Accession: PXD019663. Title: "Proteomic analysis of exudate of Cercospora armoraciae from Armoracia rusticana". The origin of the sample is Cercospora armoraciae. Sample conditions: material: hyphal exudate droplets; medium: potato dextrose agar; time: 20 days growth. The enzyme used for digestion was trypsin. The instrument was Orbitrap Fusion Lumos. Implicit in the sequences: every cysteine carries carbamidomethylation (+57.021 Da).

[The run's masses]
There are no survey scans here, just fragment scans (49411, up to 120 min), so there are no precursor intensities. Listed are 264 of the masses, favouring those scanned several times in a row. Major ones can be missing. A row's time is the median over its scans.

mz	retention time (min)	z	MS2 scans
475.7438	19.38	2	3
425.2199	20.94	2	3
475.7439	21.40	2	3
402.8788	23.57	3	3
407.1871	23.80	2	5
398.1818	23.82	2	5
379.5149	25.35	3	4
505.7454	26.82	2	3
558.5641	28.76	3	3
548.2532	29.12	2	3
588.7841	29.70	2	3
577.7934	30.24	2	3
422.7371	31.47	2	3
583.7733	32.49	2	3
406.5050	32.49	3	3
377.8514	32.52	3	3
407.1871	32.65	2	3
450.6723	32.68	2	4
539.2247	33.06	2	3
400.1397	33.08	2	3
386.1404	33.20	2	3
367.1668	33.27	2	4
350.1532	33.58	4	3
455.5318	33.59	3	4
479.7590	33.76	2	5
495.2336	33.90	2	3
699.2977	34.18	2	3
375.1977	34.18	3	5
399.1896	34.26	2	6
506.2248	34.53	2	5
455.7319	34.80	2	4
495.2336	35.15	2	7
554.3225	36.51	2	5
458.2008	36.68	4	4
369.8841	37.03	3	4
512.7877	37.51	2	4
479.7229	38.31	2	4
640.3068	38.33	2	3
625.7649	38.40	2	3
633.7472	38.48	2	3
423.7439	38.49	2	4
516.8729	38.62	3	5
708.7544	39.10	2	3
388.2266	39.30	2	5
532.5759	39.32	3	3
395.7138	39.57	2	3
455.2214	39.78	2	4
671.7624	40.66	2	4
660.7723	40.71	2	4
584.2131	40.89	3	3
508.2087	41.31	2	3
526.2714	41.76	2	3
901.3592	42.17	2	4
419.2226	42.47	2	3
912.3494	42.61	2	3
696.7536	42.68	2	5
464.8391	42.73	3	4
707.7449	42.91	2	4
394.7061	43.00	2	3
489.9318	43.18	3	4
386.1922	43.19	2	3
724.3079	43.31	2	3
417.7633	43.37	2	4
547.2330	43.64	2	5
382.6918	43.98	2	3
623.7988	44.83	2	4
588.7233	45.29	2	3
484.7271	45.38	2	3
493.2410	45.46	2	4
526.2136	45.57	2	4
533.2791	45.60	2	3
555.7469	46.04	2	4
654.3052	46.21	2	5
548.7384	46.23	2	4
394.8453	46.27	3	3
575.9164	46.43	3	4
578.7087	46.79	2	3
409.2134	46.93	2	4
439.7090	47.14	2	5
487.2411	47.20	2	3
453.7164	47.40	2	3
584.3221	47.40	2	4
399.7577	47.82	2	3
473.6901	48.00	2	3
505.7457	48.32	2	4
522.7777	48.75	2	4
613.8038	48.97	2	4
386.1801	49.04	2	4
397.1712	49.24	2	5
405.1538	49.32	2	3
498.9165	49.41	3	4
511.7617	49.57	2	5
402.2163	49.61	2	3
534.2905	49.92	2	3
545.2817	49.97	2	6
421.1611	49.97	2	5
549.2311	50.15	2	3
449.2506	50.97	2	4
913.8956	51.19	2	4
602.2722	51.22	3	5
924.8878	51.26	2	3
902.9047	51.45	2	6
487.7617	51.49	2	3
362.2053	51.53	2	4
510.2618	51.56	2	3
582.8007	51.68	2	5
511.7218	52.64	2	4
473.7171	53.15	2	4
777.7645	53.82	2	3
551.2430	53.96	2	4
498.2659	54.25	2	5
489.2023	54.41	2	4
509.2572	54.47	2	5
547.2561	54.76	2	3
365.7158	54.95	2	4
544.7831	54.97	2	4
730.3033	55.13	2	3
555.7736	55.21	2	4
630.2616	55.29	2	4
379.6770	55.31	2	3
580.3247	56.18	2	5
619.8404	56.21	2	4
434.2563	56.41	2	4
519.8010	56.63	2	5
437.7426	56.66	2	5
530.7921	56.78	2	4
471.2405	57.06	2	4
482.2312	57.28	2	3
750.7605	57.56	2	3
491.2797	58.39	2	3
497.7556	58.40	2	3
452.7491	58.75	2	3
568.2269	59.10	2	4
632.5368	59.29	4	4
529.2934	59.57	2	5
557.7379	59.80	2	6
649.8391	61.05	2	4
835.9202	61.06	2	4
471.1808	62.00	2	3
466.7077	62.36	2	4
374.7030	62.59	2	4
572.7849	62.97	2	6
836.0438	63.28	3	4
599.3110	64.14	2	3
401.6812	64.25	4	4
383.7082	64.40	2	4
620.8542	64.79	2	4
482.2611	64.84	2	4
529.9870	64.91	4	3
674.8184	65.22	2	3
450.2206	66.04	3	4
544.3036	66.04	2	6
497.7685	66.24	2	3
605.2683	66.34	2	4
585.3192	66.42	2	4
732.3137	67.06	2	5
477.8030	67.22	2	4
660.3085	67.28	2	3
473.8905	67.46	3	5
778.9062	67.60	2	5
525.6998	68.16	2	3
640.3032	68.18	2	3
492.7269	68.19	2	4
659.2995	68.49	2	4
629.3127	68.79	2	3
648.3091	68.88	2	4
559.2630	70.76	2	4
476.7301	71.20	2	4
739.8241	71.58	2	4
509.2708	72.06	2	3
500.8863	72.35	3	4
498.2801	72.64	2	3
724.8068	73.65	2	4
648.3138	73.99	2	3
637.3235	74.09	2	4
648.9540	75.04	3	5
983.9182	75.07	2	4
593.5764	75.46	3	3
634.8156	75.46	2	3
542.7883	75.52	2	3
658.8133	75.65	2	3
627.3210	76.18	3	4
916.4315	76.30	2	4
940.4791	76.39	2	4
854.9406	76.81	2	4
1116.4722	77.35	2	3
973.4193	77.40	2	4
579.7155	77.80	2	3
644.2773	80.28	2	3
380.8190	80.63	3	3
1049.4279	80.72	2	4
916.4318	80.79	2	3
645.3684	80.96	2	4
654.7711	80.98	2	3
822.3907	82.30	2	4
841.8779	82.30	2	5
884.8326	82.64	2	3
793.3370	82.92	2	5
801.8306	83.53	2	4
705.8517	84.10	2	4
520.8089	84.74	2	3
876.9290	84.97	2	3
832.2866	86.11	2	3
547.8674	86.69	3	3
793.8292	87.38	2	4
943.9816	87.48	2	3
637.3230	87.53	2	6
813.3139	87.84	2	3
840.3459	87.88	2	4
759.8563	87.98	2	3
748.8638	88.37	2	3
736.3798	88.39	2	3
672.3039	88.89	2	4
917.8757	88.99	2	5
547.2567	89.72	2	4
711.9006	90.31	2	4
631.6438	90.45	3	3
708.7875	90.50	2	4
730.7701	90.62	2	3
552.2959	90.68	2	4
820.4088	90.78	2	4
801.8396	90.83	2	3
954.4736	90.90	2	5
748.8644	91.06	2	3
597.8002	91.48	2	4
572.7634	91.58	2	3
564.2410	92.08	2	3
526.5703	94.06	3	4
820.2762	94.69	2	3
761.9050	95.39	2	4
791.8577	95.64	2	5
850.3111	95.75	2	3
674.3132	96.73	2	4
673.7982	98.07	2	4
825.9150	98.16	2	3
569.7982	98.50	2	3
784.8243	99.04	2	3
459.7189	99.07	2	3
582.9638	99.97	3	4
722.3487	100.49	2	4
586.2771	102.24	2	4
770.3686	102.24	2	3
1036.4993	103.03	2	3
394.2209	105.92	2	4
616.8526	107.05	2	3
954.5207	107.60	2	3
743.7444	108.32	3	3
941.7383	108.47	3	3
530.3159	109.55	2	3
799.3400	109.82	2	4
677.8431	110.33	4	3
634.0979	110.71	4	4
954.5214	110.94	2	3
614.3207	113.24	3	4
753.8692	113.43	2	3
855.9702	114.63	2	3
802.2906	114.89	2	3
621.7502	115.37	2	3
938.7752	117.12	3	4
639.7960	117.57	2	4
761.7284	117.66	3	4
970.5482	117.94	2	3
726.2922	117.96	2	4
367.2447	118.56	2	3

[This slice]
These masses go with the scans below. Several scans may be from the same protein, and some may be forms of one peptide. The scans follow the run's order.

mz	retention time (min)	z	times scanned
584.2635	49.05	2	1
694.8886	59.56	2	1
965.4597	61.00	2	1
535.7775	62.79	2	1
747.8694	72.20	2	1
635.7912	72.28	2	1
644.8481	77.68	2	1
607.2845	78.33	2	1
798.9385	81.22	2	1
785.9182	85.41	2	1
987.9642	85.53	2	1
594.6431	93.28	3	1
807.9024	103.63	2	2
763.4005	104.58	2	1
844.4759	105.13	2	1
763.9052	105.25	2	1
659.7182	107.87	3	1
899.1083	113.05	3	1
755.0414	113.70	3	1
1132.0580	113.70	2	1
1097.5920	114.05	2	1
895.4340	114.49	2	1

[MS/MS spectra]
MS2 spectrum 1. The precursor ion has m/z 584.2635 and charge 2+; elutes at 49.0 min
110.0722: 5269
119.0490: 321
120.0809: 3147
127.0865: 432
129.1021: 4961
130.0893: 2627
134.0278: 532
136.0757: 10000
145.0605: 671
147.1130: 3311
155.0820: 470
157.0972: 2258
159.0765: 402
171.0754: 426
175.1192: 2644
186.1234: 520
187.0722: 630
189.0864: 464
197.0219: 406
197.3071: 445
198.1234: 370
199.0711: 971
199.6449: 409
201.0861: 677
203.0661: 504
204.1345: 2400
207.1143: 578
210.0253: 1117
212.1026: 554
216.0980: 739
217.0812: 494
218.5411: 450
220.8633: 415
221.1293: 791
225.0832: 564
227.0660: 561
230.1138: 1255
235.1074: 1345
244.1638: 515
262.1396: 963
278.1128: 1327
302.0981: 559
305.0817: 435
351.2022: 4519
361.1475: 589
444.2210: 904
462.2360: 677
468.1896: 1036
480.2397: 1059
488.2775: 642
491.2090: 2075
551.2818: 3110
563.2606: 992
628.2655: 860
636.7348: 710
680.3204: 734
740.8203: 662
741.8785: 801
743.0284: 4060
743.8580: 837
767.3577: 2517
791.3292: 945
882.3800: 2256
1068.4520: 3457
Fragment ions:
- 147.1130: y1 +K
- 204.1345: y2 +G
- 351.2022: y3 +F
- 480.2397: y4 +E
- 551.2818: y5 +A
- 680.3204: y6 +E
- 767.3577: y7 +S
- 882.3800: y8 +D
- 1068.4520: y10 +GE
- 157.0972: b2 +VG
- 186.1234: y2-H2O
- 462.2360: y4-H2O
- 129.1021: a2
- 302.0981: int(GED)
- 120.0809: imm(F)
Sequence: VGEDSEAEFGK 99%
Source protein: Glycoside hydrolase family 32 protein (CKM354_001078400, A0A9P3FKS6, Cercospora kikuchii)

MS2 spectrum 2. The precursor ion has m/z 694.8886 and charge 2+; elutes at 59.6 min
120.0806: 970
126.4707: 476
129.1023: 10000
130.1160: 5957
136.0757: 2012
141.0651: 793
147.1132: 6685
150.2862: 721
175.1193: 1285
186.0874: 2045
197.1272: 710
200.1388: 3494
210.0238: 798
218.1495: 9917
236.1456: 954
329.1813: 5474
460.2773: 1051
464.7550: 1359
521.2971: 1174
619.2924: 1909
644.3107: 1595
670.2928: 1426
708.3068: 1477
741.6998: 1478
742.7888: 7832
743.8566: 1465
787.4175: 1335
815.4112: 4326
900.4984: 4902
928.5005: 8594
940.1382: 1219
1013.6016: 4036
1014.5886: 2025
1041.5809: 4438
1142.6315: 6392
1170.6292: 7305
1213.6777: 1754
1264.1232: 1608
Fragment ions:
- 147.1132: y1 +K
- 218.1495: y2 +A
- 460.2773: y4 +LE
- 186.0874: b2 +AN
- 619.2924: b5 +YNR
- 815.4112: b7 +PV
- 928.5005: b8 +L
- 464.7550: b8²⁺
- 1041.5809: b9 +L
- 521.2971: b9²⁺
- 1170.6292: b10 +E
- 129.1023: y1-H2O
- 200.1388: y2-H2O
- 329.1813: y3-H2O
- 787.4175: a7
- 1142.6315: a10
- 197.1272: int(PV)
- 136.0757: imm(Y)
Sequence: ANYNRPVLLEAK as its M+1 isotope 99%
Source protein: Laccase (CKM354_001061300, A0A9P3CRC4, Cercospora kikuchii)

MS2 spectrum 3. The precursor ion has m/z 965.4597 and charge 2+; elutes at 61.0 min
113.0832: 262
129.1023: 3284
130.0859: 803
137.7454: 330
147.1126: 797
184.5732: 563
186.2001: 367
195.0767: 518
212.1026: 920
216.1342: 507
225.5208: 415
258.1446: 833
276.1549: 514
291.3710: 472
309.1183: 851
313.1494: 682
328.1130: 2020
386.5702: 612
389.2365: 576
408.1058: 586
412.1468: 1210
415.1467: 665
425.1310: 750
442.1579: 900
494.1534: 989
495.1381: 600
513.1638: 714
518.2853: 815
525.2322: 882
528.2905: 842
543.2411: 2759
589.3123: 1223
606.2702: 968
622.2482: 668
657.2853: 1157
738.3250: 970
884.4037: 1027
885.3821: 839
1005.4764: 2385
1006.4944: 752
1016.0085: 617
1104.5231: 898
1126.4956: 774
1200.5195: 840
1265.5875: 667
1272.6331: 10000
Fragment ions:
- 147.1126: y1 +K
- 276.1549: y2 +E
- 389.2365: y3 +L
- 518.2853: y4 +E
- 589.3123: y5 +A
- 1005.4764: y9
- 1104.5231: y10 +V
- 1272.6331: y12 +PA
- 212.1026: b2 +NP
- 442.1579: b4 +DD
- 657.2853: b6 +SK
- 606.2702: b12²⁺
- 129.1023: y1-H2O
- 130.0859: y1-NH3
- 258.1446: y2-H2O
- 195.0767: b2-NH3
- 309.1183: b3-H2O
- 425.1310: b4-NH3
- 216.1342: int(SK)
- 328.1130: int(PDD)
- 415.1467: int(PDDS)
- 543.2411: int(PDDSK)
Sequence: NPDDSKPAVSAEEAELEK as its M+1 isotope 99%
Source protein: RRM domain-containing protein (CKM354_000078100, A0A9P3C6Z0, Cercospora kikuchii)

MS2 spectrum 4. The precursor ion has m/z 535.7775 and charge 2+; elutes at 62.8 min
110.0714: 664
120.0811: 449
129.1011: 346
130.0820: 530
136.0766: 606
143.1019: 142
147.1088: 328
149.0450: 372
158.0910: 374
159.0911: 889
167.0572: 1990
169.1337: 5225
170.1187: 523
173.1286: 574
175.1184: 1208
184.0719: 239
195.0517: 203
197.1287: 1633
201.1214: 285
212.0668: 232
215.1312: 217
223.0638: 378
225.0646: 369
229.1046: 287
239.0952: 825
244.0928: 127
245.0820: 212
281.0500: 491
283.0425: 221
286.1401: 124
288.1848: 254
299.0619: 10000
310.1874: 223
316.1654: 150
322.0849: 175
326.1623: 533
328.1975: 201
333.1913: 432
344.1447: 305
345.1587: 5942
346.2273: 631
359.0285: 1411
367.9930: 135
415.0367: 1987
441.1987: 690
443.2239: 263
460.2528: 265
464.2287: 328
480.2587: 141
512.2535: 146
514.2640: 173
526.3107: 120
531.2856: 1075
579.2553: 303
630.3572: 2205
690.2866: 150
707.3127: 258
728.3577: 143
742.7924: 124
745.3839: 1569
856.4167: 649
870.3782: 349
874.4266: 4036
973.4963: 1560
Fragment ions:
- 175.1184: y1 +R
- 460.2528: y4 +DGL
- 531.2856: y5 +A
- 630.3572: y6 +V
- 745.3839: y7 +D
- 874.4266: y8 +E
- 973.4963: y9 +V
- 197.1287: b2 +PV
- 441.1987: b4 +ED
- 158.0910: y1-NH3
- 328.1975: y3-NH3
- 443.2239: y4-NH3
- 514.2640: y5-NH3
- 728.3577: y7-NH3
- 856.4167: y8-H2O
- 169.1337: a2
- 244.0928: int(ADG)
- 286.1401: int(DVA)
- 344.1447: int(VED)
Sequence: PVEDVADGLR 99%
Source protein: Glycoside hydrolase family 32 protein (CKM354_001078400, A0A9P3FKS6, Cercospora kikuchii)

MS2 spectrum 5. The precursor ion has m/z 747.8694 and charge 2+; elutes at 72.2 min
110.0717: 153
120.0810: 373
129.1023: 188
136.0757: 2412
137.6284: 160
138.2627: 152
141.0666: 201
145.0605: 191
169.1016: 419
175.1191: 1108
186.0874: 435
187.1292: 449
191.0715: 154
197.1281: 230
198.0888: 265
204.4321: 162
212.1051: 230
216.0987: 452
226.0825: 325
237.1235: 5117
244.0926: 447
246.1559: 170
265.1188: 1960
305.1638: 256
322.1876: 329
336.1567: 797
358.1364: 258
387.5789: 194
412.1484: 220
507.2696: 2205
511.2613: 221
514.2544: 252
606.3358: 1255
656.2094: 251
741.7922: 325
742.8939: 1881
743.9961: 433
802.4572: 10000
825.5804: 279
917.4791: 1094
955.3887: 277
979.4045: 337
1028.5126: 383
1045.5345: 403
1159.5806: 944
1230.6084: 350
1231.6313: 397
Fragment ions:
- 175.1191: y1 +R
- 322.1876: y2 +F
- 507.2696: y4 +GQ
- 606.3358: y5 +V
- 802.4572: y7 +PV
- 917.4791: y8 +D
- 1045.5345: y9 +Q
- 1159.5806: y10 +N
- 1230.6084: y11 +A
- 265.1188: b2 +TY
- 336.1567: b3 +A
- 305.1638: y2-NH3
- 1028.5126: y9-NH3
- 237.1235: a2
- 186.0874: int(AN)
- 197.1281: int(PV)
- 216.0987: int(QD-CO)
- 244.0926: int(QD)
- 358.1364: int(NQD)
- 120.0810: imm(F)
- 136.0757: imm(Y)
Sequence: TYANQDPVVGQFR 99%
Source protein: Superoxide dismutase (CKM354_000795200, A0A9P3FHX5, Cercospora kikuchii)

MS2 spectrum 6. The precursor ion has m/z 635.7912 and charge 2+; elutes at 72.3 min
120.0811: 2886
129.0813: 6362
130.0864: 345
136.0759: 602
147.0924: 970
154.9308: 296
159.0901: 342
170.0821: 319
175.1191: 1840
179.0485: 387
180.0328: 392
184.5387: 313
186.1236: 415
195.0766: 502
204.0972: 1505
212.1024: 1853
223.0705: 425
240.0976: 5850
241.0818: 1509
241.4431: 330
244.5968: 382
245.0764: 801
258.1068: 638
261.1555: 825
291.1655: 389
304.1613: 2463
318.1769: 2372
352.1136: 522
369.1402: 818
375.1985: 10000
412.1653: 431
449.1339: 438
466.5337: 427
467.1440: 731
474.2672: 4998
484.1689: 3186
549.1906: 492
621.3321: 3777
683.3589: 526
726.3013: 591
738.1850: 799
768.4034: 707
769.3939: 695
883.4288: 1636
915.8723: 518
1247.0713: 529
Fragment ions:
- 261.1555: y3 +GGK
- 318.1769: y4 +G
- 375.1985: y5 +G
- 474.2672: y6 +V
- 621.3321: y7 +F
- 768.4034: y8 +F
- 883.4288: y9 +D
- 258.1068: b2 +EQ
- 130.0864: y1-NH3
- 186.1236: y2-H2O
- 240.0976: b2-H2O
- 241.0818: b2-NH3
- 369.1402: b3-H2O
- 484.1689: b4-H2O
- 245.0764: int(ED)
- 120.0811: imm(F)
Sequence: EQEDFFVGGGGK as its M+1 isotope 99%
Source protein: Hyaluronan/mRNA-binding protein domain-containing protein (CKM354_000270200, A0A9P3FEA2, Cercospora kikuchii)

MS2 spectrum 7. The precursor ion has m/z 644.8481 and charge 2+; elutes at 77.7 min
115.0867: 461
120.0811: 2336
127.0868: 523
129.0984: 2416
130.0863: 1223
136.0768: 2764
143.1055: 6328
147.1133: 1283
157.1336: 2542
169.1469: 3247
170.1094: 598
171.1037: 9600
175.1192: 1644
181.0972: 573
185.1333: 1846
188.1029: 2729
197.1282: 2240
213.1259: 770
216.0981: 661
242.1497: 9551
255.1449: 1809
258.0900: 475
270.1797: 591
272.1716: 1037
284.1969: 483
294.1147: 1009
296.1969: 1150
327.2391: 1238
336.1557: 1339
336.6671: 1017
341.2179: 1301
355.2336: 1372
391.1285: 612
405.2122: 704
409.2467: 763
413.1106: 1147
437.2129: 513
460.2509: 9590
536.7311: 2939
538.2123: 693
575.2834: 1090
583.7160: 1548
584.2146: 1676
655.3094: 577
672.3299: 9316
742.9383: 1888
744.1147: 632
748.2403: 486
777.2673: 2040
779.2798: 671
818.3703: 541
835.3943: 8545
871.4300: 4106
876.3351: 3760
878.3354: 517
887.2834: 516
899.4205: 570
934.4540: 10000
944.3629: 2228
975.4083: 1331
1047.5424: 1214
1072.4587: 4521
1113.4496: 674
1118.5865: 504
Fragment ions:
- 175.1192: y1 +R
- 272.1716: y2 +P
- 460.2509: y4 +TS
- 575.2834: y5 +D
- 672.3299: y6 +P
- 336.6671: y6²⁺
- 835.3943: y7 +Y
- 934.4540: y8 +V
- 1047.5424: y9 +I
- 1118.5865: y10 +A
- 242.1497: b3 +GIA
- 355.2336: b4 +I
- 255.1449: y2-NH3
- 655.3094: y6-NH3
- 818.3703: y7-NH3
- 327.2391: a4
- 284.1969: int(AIV)
- 136.0768: imm(Y)
Sequence: GIAIVYPDTSPR 99%
Source protein: S-formylglutathione hydrolase (CKM354_000339400, A0A9P3CBS1, Cercospora kikuchii)

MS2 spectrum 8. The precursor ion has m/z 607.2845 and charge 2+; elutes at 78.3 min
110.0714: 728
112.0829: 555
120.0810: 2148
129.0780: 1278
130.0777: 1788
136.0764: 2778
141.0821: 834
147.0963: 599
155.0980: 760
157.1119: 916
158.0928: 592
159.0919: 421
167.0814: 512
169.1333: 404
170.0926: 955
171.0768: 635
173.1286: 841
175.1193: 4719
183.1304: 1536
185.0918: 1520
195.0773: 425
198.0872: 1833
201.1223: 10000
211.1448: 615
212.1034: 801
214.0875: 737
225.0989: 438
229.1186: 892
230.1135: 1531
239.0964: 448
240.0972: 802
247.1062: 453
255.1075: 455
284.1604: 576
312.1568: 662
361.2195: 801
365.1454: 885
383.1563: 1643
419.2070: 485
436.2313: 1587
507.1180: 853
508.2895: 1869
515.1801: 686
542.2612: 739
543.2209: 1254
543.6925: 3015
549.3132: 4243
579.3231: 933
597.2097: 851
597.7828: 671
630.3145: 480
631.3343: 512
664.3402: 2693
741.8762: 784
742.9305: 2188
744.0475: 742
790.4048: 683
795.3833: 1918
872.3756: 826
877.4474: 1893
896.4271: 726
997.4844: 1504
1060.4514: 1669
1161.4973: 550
Fragment ions:
- 175.1193: y1 +R
- 436.2313: y3 +FN
- 549.3132: y4 +L
- 664.3402: y5 +D
- 795.3833: y6 +M
- 896.4271: y7 +T
- 997.4844: y8 +T
- 158.0928: y1-NH3
- 419.2070: y3-NH3
- 198.0872: b2-H2O
- 597.7828: parent-H2O²⁺
- 120.0810: imm(F)
Sequence: QSTTMDLFNR as its M+1 isotope 90%
Source protein: Glycoside hydrolase family 32 protein (CKM354_001078400, A0A9P3FKS6, Cercospora kikuchii)

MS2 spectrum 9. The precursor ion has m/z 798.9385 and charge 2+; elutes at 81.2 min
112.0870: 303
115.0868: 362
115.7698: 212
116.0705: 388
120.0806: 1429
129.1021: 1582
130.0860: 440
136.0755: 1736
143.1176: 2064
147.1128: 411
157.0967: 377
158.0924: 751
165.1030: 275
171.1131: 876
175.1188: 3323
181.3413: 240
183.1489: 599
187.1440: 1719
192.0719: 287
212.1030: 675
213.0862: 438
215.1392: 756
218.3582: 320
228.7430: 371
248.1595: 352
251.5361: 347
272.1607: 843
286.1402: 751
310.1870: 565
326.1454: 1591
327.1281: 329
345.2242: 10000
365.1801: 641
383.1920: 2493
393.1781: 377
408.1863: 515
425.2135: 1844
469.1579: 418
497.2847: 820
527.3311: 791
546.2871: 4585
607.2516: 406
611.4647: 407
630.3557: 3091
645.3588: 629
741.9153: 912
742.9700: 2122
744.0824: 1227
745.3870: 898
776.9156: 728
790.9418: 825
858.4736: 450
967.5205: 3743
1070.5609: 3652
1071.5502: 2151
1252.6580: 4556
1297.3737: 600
Against scan 4, this peptide measures about 526.32 Da heavier. Shared peaks include that scan's y1, y6 and y7. Shifted by that mass: that scan's b4 to 967.5205 (b9 here).
Fragment ions:
- 175.1188: y1 +R
- 345.2242: y3 +GL
- 630.3557: y6 +VAD
- 745.3870: y7 +D
- 1070.5609: y10 +PVE
- 215.1392: b2 +TL
- 272.1607: b3 +G
- 527.3311: b5 +VR
- 967.5205: b9
- 1252.6580: b12 +VAD
- 158.0924: y1-NH3
- 187.1440: a2
- 129.1021: int(GV-CO)
- 143.1176: int(LG-CO)
- 157.0967: int(GV)
- 171.1131: int(LG)
- 286.1402: int(DVA)
- 112.0870: imm(R-NH3)
Sequence: TLGVRPVEDVADGLR 99%
Source protein: Glycoside hydrolase family 32 protein (CKM354_001078400, A0A9P3FKS6, Cercospora kikuchii)

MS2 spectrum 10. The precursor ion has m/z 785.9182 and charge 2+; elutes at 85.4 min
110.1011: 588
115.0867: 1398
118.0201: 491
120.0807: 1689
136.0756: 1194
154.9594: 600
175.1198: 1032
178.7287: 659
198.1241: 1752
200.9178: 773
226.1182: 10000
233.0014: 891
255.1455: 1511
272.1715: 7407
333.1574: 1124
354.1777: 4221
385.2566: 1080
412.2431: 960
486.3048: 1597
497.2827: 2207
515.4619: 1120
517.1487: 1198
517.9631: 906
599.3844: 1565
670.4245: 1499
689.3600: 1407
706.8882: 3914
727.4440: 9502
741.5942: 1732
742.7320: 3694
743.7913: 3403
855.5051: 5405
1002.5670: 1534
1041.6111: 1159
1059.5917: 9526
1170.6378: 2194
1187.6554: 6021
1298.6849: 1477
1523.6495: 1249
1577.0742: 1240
Fragment ions:
- 175.1198: y1 +R
- 272.1715: y2 +P
- 385.2566: y3 +I
- 486.3048: y4 +T
- 599.3844: y5 +L
- 670.4245: y6 +A
- 727.4440: y7 +G
- 855.5051: y8 +Q
- 1002.5670: y9 +F
- 1059.5917: y10 +G
- 1187.6554: y11 +Q
- 706.8882: y13²⁺ +PQ
- 255.1455: y2-NH3
- 1170.6378: y11-NH3
- 1298.6849: y12-NH3
- 198.1241: int(PQ-CO)
- 226.1182: int(PQ)
- 333.1574: int(QGF)
- 354.1777: int(PQQ)
- 120.0807: imm(F)
Sequence: SAPQQGFQGALTIPR 99%
Source protein: Glycoside hydrolase family 32 protein (CKM354_001078400, A0A9P3FKS6, Cercospora kikuchii)

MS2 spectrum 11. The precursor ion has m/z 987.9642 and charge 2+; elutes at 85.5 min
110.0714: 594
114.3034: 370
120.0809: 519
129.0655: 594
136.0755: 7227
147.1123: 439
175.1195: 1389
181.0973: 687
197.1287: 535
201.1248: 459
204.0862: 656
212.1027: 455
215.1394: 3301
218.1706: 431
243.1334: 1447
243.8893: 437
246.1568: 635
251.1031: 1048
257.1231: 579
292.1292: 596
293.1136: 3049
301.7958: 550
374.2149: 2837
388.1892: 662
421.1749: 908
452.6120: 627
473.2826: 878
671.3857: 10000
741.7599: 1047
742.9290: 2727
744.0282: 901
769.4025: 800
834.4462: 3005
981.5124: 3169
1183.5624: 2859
Fragment ions:
- 175.1195: y1 +R
- 246.1568: y2 +A
- 374.2149: y3 +Q
- 473.2826: y4 +V
- 671.3857: y6 +PT
- 834.4462: y7 +Y
- 981.5124: y8 +F
- 1183.5624: y10 +SD
- 243.1334: b2 +EI
- 388.1892: b3-H2O
- 215.1394: a2
- 201.1248: int(TV)
- 257.1231: int(QQ)
- 293.1136: int(YE)
- 421.1749: int(YEQ)
- 120.0809: imm(F)
- 136.0755: imm(Y)
Sequence: EIYEQQSDFYPTVQAR as its M+1 isotope 98%
Source protein: Glutaminase GtaA (CKM354_000524900, A0A9P3CFU2, Cercospora kikuchii)

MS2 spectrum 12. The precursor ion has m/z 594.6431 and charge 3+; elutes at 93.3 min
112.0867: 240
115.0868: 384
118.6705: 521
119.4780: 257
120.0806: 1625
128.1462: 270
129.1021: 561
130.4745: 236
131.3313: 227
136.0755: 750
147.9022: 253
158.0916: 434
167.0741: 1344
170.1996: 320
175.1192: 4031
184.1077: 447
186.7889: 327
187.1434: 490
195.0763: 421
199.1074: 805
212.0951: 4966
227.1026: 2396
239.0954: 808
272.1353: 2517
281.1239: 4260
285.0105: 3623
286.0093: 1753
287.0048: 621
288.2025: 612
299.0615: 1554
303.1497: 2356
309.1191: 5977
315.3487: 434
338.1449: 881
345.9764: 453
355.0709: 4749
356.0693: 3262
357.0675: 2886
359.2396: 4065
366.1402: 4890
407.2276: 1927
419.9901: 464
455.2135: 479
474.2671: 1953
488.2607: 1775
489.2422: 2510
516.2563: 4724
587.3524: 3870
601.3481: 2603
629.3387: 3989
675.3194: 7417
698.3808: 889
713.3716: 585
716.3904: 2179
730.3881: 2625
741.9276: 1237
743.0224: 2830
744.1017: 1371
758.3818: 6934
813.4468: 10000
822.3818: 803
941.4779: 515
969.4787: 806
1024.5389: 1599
Fragment ions:
- 175.1192: y1 +R
- 288.2025: y2 +L
- 359.2396: y3 +A
- 474.2671: y4 +D
- 587.3524: y5 +L
- 716.3904: y6 +E
- 813.4468: y7 +P
- 407.2276: y7²⁺
- 1024.5389: y9 +PN
- 272.1353: b2 +RD
- 516.2563: b4 +PF
- 629.3387: b5 +I
- 758.3818: b6 +E
- 969.4787: b8 +PN
- 158.0916: y1-NH3
- 698.3808: y6-H2O
- 488.2607: a4
- 601.3481: a5
- 730.3881: a6
- 941.4779: a8
- 455.2135: int(PELD)
- 112.0867: imm(R-NH3)
- 120.0806: imm(F)
Sequence: RDPFIEPNPELDALR 99%
Source protein: Glycoside hydrolase family 32 protein (CKM354_001078400, A0A9P3FKS6, Cercospora kikuchii)

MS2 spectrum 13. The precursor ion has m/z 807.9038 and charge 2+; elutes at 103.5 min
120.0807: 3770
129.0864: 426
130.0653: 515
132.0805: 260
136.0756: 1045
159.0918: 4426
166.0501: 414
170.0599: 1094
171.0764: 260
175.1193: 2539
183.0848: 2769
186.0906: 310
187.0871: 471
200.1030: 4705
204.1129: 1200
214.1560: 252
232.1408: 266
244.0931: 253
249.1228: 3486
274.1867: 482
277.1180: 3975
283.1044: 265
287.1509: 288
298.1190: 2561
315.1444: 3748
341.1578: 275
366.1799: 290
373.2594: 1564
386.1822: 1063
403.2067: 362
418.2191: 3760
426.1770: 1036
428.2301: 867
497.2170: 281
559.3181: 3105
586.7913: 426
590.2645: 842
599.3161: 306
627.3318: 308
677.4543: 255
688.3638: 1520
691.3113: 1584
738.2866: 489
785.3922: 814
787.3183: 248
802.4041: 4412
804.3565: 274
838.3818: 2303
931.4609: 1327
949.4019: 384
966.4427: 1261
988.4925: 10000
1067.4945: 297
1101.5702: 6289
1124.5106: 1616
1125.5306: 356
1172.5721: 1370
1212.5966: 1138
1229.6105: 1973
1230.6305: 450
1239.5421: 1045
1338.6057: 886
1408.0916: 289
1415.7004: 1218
Fragment ions:
- 175.1193: y1 +R
- 274.1867: y2 +V
- 373.2594: y3 +V
- 559.3181: y5 +GE
- 688.3638: y6 +E
- 802.4041: y7 +N
- 988.4925: y8 +W
- 1101.5702: y9 +L
- 1229.6105: y10 +Q
- 1415.7004: y11 +W
- 200.1030: b2 +AQ
- 386.1822: b3 +W
- 627.3318: b5 +QL
- 1212.5966: y10-NH3
- 497.2170: b4-NH3
- 244.0931: int(NE)
- 287.1509: int(QW-CO)
- 315.1444: int(QW)
- 428.2301: int(WQL)
- 159.0918: imm(W)
Sequence: AQWQLWNEGEVVR 99%
Source protein: Glycoside hydrolase family 32 protein (CKM354_001078400, A0A9P3FKS6, Cercospora kikuchii)

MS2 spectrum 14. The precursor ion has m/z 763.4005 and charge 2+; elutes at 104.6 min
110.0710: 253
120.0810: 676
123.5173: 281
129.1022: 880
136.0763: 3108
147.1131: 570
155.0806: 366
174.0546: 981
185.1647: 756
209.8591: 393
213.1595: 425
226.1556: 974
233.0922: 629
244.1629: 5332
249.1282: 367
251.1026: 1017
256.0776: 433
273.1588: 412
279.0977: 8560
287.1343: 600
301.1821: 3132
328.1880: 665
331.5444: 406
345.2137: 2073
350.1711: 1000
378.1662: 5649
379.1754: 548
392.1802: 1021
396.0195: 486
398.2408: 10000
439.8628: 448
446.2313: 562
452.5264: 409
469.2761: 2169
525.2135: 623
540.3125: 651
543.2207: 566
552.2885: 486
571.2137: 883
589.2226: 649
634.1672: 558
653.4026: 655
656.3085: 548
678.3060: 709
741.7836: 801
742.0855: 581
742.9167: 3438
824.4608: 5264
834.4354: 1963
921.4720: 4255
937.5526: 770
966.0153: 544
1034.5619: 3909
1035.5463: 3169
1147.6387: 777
Fragment ions:
- 147.1131: y1 +K
- 244.1629: y2 +P
- 345.2137: y3 +T
- 834.4354: y8
- 921.4720: y9 +S
- 1034.5619: y10 +L
- 1147.6387: y11 +I
- 279.0977: b2 +YD
- 378.1662: b3 +V
- 129.1022: y1-H2O
- 226.1556: y2-H2O
- 328.1880: y3-NH3
- 251.1026: a2
- 350.1711: a3
- 185.1647: int(VI-CO)
- 213.1595: int(VI)
- 120.0810: imm(F)
- 136.0763: imm(Y)
Sequence: YDVILSGGVFETPK as its M+1 isotope 99%
Source protein: Oxygen-dependent choline dehydrogenase (CB0940_09170, A0A2G5HH25, Cercospora beticola)

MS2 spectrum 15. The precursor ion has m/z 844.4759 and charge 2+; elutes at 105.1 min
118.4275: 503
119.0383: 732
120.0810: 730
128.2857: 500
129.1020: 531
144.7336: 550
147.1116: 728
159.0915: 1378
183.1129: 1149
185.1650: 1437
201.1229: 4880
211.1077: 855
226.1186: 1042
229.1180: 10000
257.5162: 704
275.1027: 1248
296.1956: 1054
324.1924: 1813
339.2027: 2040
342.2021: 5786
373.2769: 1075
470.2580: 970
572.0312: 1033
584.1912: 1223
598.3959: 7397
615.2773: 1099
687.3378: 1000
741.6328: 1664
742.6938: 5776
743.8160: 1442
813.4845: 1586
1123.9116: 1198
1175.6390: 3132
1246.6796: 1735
Fragment ions:
- 147.1116: y1 +K
- 373.2769: y3 +LL
- 598.3959: y5 +PQ
- 813.4845: y7 +NT
- 1246.6796: y12
- 229.1180: b2 +EV
- 342.2021: b3 +I
- 129.1020: y1-H2O
- 211.1077: b2-H2O
- 324.1924: b3-H2O
- 201.1229: a2
- 226.1186: int(PQ)
- 339.2027: int(PQL)
- 120.0810: imm(F)
Sequence: EVIVSAGAFNTPQLLK as its M+1 isotope 50%; EVIVAGGTFNTPQILK as its M+1 isotope 40%
The evidence is split between these peptides.

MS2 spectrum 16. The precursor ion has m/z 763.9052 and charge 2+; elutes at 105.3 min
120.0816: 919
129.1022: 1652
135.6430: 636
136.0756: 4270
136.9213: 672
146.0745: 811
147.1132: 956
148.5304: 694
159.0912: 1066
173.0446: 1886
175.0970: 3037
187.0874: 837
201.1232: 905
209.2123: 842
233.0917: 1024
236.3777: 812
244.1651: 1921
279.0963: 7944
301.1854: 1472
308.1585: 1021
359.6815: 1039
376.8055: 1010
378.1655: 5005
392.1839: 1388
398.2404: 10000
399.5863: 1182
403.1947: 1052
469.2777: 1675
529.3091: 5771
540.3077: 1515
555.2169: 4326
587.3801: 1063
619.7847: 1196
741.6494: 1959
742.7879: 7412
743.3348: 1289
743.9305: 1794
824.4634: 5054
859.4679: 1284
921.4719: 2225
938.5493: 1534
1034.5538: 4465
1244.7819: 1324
Fragment ions:
- 147.1132: y1 +K
- 244.1651: y2 +P
- 921.4719: y9
- 1034.5538: y10 +L
- 279.0963: b2 +YD
- 378.1655: b3 +V
- 129.1022: y1-H2O
- 120.0816: imm(F)
- 136.0756: imm(Y)
Sequence: YDVILSGGVFETPK as its M+2 isotope 85%; anything else 15%
Source protein: Oxygen-dependent choline dehydrogenase (CB0940_09170, A0A2G5HH25, Cercospora beticola)

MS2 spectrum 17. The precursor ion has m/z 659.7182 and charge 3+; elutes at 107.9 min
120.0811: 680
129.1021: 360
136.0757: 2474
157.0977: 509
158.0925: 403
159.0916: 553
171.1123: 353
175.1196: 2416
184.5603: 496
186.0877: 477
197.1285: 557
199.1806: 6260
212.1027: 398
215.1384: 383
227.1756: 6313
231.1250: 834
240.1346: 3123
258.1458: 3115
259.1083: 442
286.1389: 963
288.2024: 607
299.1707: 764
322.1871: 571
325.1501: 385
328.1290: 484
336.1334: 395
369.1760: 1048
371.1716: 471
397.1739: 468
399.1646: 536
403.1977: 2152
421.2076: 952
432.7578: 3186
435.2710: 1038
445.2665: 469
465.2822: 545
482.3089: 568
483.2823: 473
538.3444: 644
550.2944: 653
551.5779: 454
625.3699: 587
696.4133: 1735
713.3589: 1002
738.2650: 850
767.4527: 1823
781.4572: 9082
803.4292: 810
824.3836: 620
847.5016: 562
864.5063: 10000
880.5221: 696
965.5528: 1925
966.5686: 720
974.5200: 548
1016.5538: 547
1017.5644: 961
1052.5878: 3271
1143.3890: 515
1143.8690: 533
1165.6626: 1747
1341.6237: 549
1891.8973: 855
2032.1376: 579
Fragment ions:
- 175.1196: y1 +R
- 288.2024: y2 +I
- 538.3444: y4 +HL
- 625.3699: y5 +S
- 696.4133: y6 +A
- 767.4527: y7 +A
- 864.5063: y8 +P
- 432.7578: y8²⁺
- 965.5528: y9 +T
- 483.2823: y9²⁺
- 1052.5878: y10 +S
- 1165.6626: y11 +L
- 227.1756: b2 +LL
- 158.0925: y1-NH3
- 199.1806: a2
- 171.1123: int(IG)
- 186.0877: int(GQ)
- 240.1346: int(PAA)
- 286.1389: int(N[+0.9840]GI)
- 299.1707: int(IGQ)
Sequence: LLIGQN[+0.9840]GILSTPAASHLIR as its M+2 isotope 85%; anything else 15%
Source protein: Phosphoglucomutase (CKM354_000093500, A0A9P3CBU3, Cercospora kikuchii)

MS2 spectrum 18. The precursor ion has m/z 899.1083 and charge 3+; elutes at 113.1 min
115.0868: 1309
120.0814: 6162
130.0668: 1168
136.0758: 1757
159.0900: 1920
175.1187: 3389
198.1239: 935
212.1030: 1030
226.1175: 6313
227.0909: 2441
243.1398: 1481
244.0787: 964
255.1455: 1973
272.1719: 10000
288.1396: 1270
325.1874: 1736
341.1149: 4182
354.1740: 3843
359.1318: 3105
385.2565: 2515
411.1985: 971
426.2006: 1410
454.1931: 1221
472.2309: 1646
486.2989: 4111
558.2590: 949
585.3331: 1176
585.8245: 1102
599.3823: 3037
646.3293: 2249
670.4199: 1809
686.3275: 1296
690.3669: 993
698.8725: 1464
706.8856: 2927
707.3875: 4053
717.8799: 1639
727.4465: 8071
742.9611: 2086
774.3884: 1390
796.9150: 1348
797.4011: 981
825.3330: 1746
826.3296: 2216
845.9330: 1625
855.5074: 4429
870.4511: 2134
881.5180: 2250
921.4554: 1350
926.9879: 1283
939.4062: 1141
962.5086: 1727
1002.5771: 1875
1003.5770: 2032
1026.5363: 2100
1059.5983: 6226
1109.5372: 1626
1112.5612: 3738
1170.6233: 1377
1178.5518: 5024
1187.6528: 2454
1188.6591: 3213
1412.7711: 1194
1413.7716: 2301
Fragment ions: none
Sequence: not identified

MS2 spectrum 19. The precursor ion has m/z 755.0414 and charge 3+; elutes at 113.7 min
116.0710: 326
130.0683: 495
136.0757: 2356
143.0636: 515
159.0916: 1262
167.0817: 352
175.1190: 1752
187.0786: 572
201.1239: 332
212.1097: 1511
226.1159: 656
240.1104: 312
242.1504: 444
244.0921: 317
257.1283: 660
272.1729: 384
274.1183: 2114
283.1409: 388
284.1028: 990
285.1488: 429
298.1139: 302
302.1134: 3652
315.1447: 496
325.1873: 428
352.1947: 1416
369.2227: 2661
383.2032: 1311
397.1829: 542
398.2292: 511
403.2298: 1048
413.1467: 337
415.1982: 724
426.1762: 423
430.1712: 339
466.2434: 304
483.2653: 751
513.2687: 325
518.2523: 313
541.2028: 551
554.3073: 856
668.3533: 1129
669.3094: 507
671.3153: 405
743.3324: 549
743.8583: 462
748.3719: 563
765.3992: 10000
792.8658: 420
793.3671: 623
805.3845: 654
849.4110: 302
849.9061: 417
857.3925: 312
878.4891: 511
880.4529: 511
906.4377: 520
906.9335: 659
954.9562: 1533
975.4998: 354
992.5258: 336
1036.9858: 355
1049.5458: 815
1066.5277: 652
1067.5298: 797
Fragment ions:
- 175.1190: y1 +R
- 272.1729: y2 +P
- 369.2227: y3 +P
- 483.2653: y4 +N
- 554.3073: y5 +A
- 668.3533: y6 +N
- 765.3992: y7 +P
- 383.2032: y7²⁺
- 878.4891: y8 +L
- 992.5258: y9 +N
- 1049.5458: y10 +G
- 302.1134: b2 +DW
- 415.1982: b3 +I
- 671.3153: b5 +QQ
- 857.3925: b6 +W
- 352.1947: y3-NH3
- 466.2434: y4-NH3
- 748.3719: y7-NH3
- 975.4998: y9-NH3
- 284.1028: b2-H2O
- 397.1829: b3-H2O
- 274.1183: a2
- 242.1504: int(IQ)
- 244.0921: int(QD)
- 283.1409: int(PNA)
- 315.1447: int(QW)
- 325.1873: int(NLP)
- 430.1712: int(WQD)
- 159.0916: imm(W)
Sequence: DWIQQWQDLGNLPNANPPR as its M+1 isotope 99%
Source protein: Glutaminase GtaA (CKM354_000524900, A0A9P3CFU2, Cercospora kikuchii)

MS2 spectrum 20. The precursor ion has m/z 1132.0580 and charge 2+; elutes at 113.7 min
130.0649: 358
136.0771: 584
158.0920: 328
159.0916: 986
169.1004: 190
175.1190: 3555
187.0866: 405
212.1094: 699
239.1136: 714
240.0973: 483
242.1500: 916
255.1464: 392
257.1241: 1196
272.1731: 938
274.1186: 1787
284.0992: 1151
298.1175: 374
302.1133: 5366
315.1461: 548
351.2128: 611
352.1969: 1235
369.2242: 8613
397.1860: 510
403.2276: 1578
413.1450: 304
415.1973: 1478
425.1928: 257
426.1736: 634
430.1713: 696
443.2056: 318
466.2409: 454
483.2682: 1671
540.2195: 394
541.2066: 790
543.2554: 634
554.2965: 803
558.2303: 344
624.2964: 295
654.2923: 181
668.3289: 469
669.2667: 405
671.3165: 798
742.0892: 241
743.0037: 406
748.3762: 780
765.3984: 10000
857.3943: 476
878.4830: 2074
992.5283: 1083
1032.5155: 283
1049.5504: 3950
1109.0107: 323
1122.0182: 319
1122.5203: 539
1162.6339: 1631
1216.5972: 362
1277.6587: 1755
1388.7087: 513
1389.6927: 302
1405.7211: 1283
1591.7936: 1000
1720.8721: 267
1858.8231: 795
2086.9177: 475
Fragment ions:
- 175.1190: y1 +R
- 272.1731: y2 +P
- 369.2242: y3 +P
- 483.2682: y4 +N
- 765.3984: y7 +PNA
- 878.4830: y8 +L
- 992.5283: y9 +N
- 1049.5504: y10 +G
- 1162.6339: y11 +L
- 1277.6587: y12 +D
- 1405.7211: y13 +Q
- 1591.7936: y14 +W
- 302.1133: b2 +DW
- 415.1973: b3 +I
- 543.2554: b4 +Q
- 671.3165: b5 +Q
- 857.3943: b6 +W
- 158.0920: y1-NH3
- 255.1464: y2-NH3
- 351.2128: y3-H2O
- 352.1969: y3-NH3
- 466.2409: y4-NH3
- 748.3762: y7-NH3
- 1032.5155: y10-NH3
- 284.0992: b2-H2O
- 397.1860: b3-H2O
- 654.2923: b5-NH3
- 274.1186: a2
- 242.1500: int(IQ)
- 257.1241: int(QQ)
- 315.1461: int(QW)
- 430.1713: int(WQD)
- 443.2056: int(QQW)
- 558.2303: int(QWQD)
- 159.0916: imm(W)
Sequence: DWIQQWQDLGNLPNANPPR as its M+1 isotope 99%
Source protein: Glutaminase GtaA (CKM354_000524900, A0A9P3CFU2, Cercospora kikuchii)

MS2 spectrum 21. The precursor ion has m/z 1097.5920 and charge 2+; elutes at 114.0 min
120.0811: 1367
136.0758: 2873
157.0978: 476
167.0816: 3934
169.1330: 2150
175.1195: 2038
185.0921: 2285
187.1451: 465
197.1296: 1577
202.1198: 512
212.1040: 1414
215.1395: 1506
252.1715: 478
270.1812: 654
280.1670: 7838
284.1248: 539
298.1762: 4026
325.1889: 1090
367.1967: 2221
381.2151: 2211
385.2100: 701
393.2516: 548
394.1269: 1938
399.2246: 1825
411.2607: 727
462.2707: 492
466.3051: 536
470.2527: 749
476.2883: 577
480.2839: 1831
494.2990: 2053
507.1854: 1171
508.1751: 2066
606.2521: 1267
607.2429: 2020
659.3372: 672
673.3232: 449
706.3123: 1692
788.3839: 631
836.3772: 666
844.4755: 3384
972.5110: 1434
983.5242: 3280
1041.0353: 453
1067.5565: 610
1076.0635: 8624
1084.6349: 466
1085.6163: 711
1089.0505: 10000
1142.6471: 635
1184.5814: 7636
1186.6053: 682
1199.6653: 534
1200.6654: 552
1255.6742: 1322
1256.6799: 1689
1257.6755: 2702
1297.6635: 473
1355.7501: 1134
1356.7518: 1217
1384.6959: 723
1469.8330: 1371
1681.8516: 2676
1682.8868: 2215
Fragment ions:
- 659.3372: y5
- 788.3839: y6 +E
- 972.5110: y8 +AI
- 1184.5814: y10 +PD
- 1297.6635: y11 +I
- 1384.6959: y12 +S
- 1681.8516: y15 +PVT
- 215.1395: b2 +IT
- 399.2246: b4 +PS
- 197.1296: b2-H2O
- 381.2151: b4-H2O
- 494.2990: b5-H2O
- 187.1451: a2
- 280.1670: int(PSL-H2O)
- 284.1248: int(PDA)
- 298.1762: int(PSL)
- 385.2100: int(PVTS)
- 411.2607: int(LPVT)
- 120.0811: imm(F)
- 136.0758: imm(Y)
Sequence: ITPSLPVTSIPDAIEFYTTK as its M+1 isotope 90%
Source protein: VOC domain-containing protein (CKM354_000812600, A0A9P3FI34, Cercospora kikuchii)

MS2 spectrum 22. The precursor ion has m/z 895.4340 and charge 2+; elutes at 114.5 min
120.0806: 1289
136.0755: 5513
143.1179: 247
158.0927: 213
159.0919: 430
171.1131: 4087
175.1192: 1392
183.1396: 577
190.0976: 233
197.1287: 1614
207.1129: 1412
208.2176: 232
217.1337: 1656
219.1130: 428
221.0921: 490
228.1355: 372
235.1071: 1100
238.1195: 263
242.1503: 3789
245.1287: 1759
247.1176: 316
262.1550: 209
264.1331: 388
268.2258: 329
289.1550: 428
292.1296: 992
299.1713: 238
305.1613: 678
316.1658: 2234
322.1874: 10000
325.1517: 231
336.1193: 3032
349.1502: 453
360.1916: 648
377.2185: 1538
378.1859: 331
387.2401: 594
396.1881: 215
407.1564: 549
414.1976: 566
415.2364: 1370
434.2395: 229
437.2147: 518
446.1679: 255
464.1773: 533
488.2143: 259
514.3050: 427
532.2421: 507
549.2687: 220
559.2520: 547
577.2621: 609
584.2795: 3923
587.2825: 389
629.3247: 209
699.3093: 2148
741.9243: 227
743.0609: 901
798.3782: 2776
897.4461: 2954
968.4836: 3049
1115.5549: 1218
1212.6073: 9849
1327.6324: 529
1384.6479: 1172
Fragment ions:
- 175.1192: y1 +R
- 322.1874: y2 +F
- 437.2147: y3 +D
- 584.2795: y4 +F
- 699.3093: y5 +D
- 798.3782: y6 +V
- 897.4461: y7 +V
- 968.4836: y8 +A
- 1115.5549: y9 +F
- 1212.6073: y10 +P
- 1327.6324: y11 +D
- 1384.6479: y12 +G
- 171.1131: b2 +LG
- 242.1503: b3 +A
- 577.2621: b6 +YGD
- 158.0927: y1-NH3
- 305.1613: y2-NH3
- 559.2520: b6-H2O
- 143.1179: a2
- 549.2687: a6
- 207.1129: int(AY-CO)
- 217.1337: int(PF-CO)
- 219.1130: int(FA)
- 221.0921: int(YG)
- 235.1071: int(AY)
- 245.1287: int(PF)
- 292.1296: int(GAY)
- 316.1658: int(PFA)
- 336.1193: int(YGD)
- 349.1502: int(GAYG)
- 407.1564: int(AYGD)
- 415.2364: int(PFAV)
- 514.3050: int(PFAVV)
- 120.0806: imm(F)
- 136.0755: imm(Y)
Sequence: LGAYGDPFAVVDFDFR as its M+1 isotope 99%
Source protein: Oxygen-dependent choline dehydrogenase (CB0940_09170, A0A2G5HH25, Cercospora beticola)

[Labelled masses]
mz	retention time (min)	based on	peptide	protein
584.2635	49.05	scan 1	VGEDSEAEFGK	Glycoside hydrolase family 32 protein (A0A9P3FKS6)
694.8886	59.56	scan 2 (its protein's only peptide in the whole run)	ANYNRPVLLEAK as its M+1 isotope	Laccase (A0A9P3CRC4) (rests on one peptide)
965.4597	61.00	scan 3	NPDDSKPAVSAEEAELEK as its M+1 isotope	RRM domain-containing protein (A0A9P3C6Z0)
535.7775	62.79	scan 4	PVEDVADGLR	Glycoside hydrolase family 32 protein (A0A9P3FKS6)
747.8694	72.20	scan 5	TYANQDPVVGQFR	Superoxide dismutase (A0A9P3FHX5)
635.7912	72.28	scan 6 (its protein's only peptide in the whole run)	EQEDFFVGGGGK as its M+1 isotope	Hyaluronan/mRNA-binding protein domain-containing protein (A0A9P3FEA2) (rests on one peptide)
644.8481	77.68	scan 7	GIAIVYPDTSPR	S-formylglutathione hydrolase (A0A9P3CBS1)
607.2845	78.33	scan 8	QSTTMDLFNR as its M+1 isotope	Glycoside hydrolase family 32 protein (A0A9P3FKS6)
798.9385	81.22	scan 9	TLGVRPVEDVADGLR	Glycoside hydrolase family 32 protein (A0A9P3FKS6)
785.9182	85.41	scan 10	SAPQQGFQGALTIPR	Glycoside hydrolase family 32 protein (A0A9P3FKS6)
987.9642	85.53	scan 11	EIYEQQSDFYPTVQAR as its M+1 isotope	Glutaminase GtaA (A0A9P3CFU2)
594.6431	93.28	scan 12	RDPFIEPNPELDALR	Glycoside hydrolase family 32 protein (A0A9P3FKS6)
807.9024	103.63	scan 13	AQWQLWNEGEVVR	Glycoside hydrolase family 32 protein (A0A9P3FKS6)
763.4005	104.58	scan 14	YDVILSGGVFETPK as its M+1 isotope	Oxygen-dependent choline dehydrogenase (A0A2G5HH25)
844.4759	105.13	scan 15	EVIVSAGAFNTPQLLK as its M+1 isotope (uncertain)	-
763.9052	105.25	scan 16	YDVILSGGVFETPK as its M+2 isotope	Oxygen-dependent choline dehydrogenase (A0A2G5HH25)
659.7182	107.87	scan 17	LLIGQN[+0.9840]GILSTPAASHLIR as its M+2 isotope	Phosphoglucomutase (A0A9P3CBU3)
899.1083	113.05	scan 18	unknown	-
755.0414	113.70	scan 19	DWIQQWQDLGNLPNANPPR as its M+1 isotope	Glutaminase GtaA (A0A9P3CFU2)
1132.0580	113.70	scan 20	DWIQQWQDLGNLPNANPPR as its M+1 isotope	Glutaminase GtaA (A0A9P3CFU2)
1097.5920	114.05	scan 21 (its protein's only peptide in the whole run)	ITPSLPVTSIPDAIEFYTTK as its M+1 isotope	VOC domain-containing protein (A0A9P3FI34) (rests on one peptide)
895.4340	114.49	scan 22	LGAYGDPFAVVDFDFR as its M+1 isotope	Oxygen-dependent choline dehydrogenase (A0A2G5HH25)

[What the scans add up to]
- Scans 1, 4, 8, 9, 10, 12 and 13: 7 peptides of Glycoside hydrolase family 32 protein (CKM354_001078400, A0A9P3FKS6, Cercospora kikuchii). These scans cover residues 218-232, 331-343, 396-410, 441-455, 526-535 and 595-605 of its 644 residues.
- Scans 11, 19 and 20: 2 peptides of Glutaminase GtaA (CKM354_000524900, A0A9P3CFU2, Cercospora kikuchii). These scans cover residues 555-573 and 604-619 of its 709 residues.
- Scans 14, 16 and 22: 2 peptides of Oxygen-dependent choline dehydrogenase (CB0940_09170, A0A2G5HH25, Cercospora beticola). These scans cover residues 407-420 and 647-662 of its 771 residues.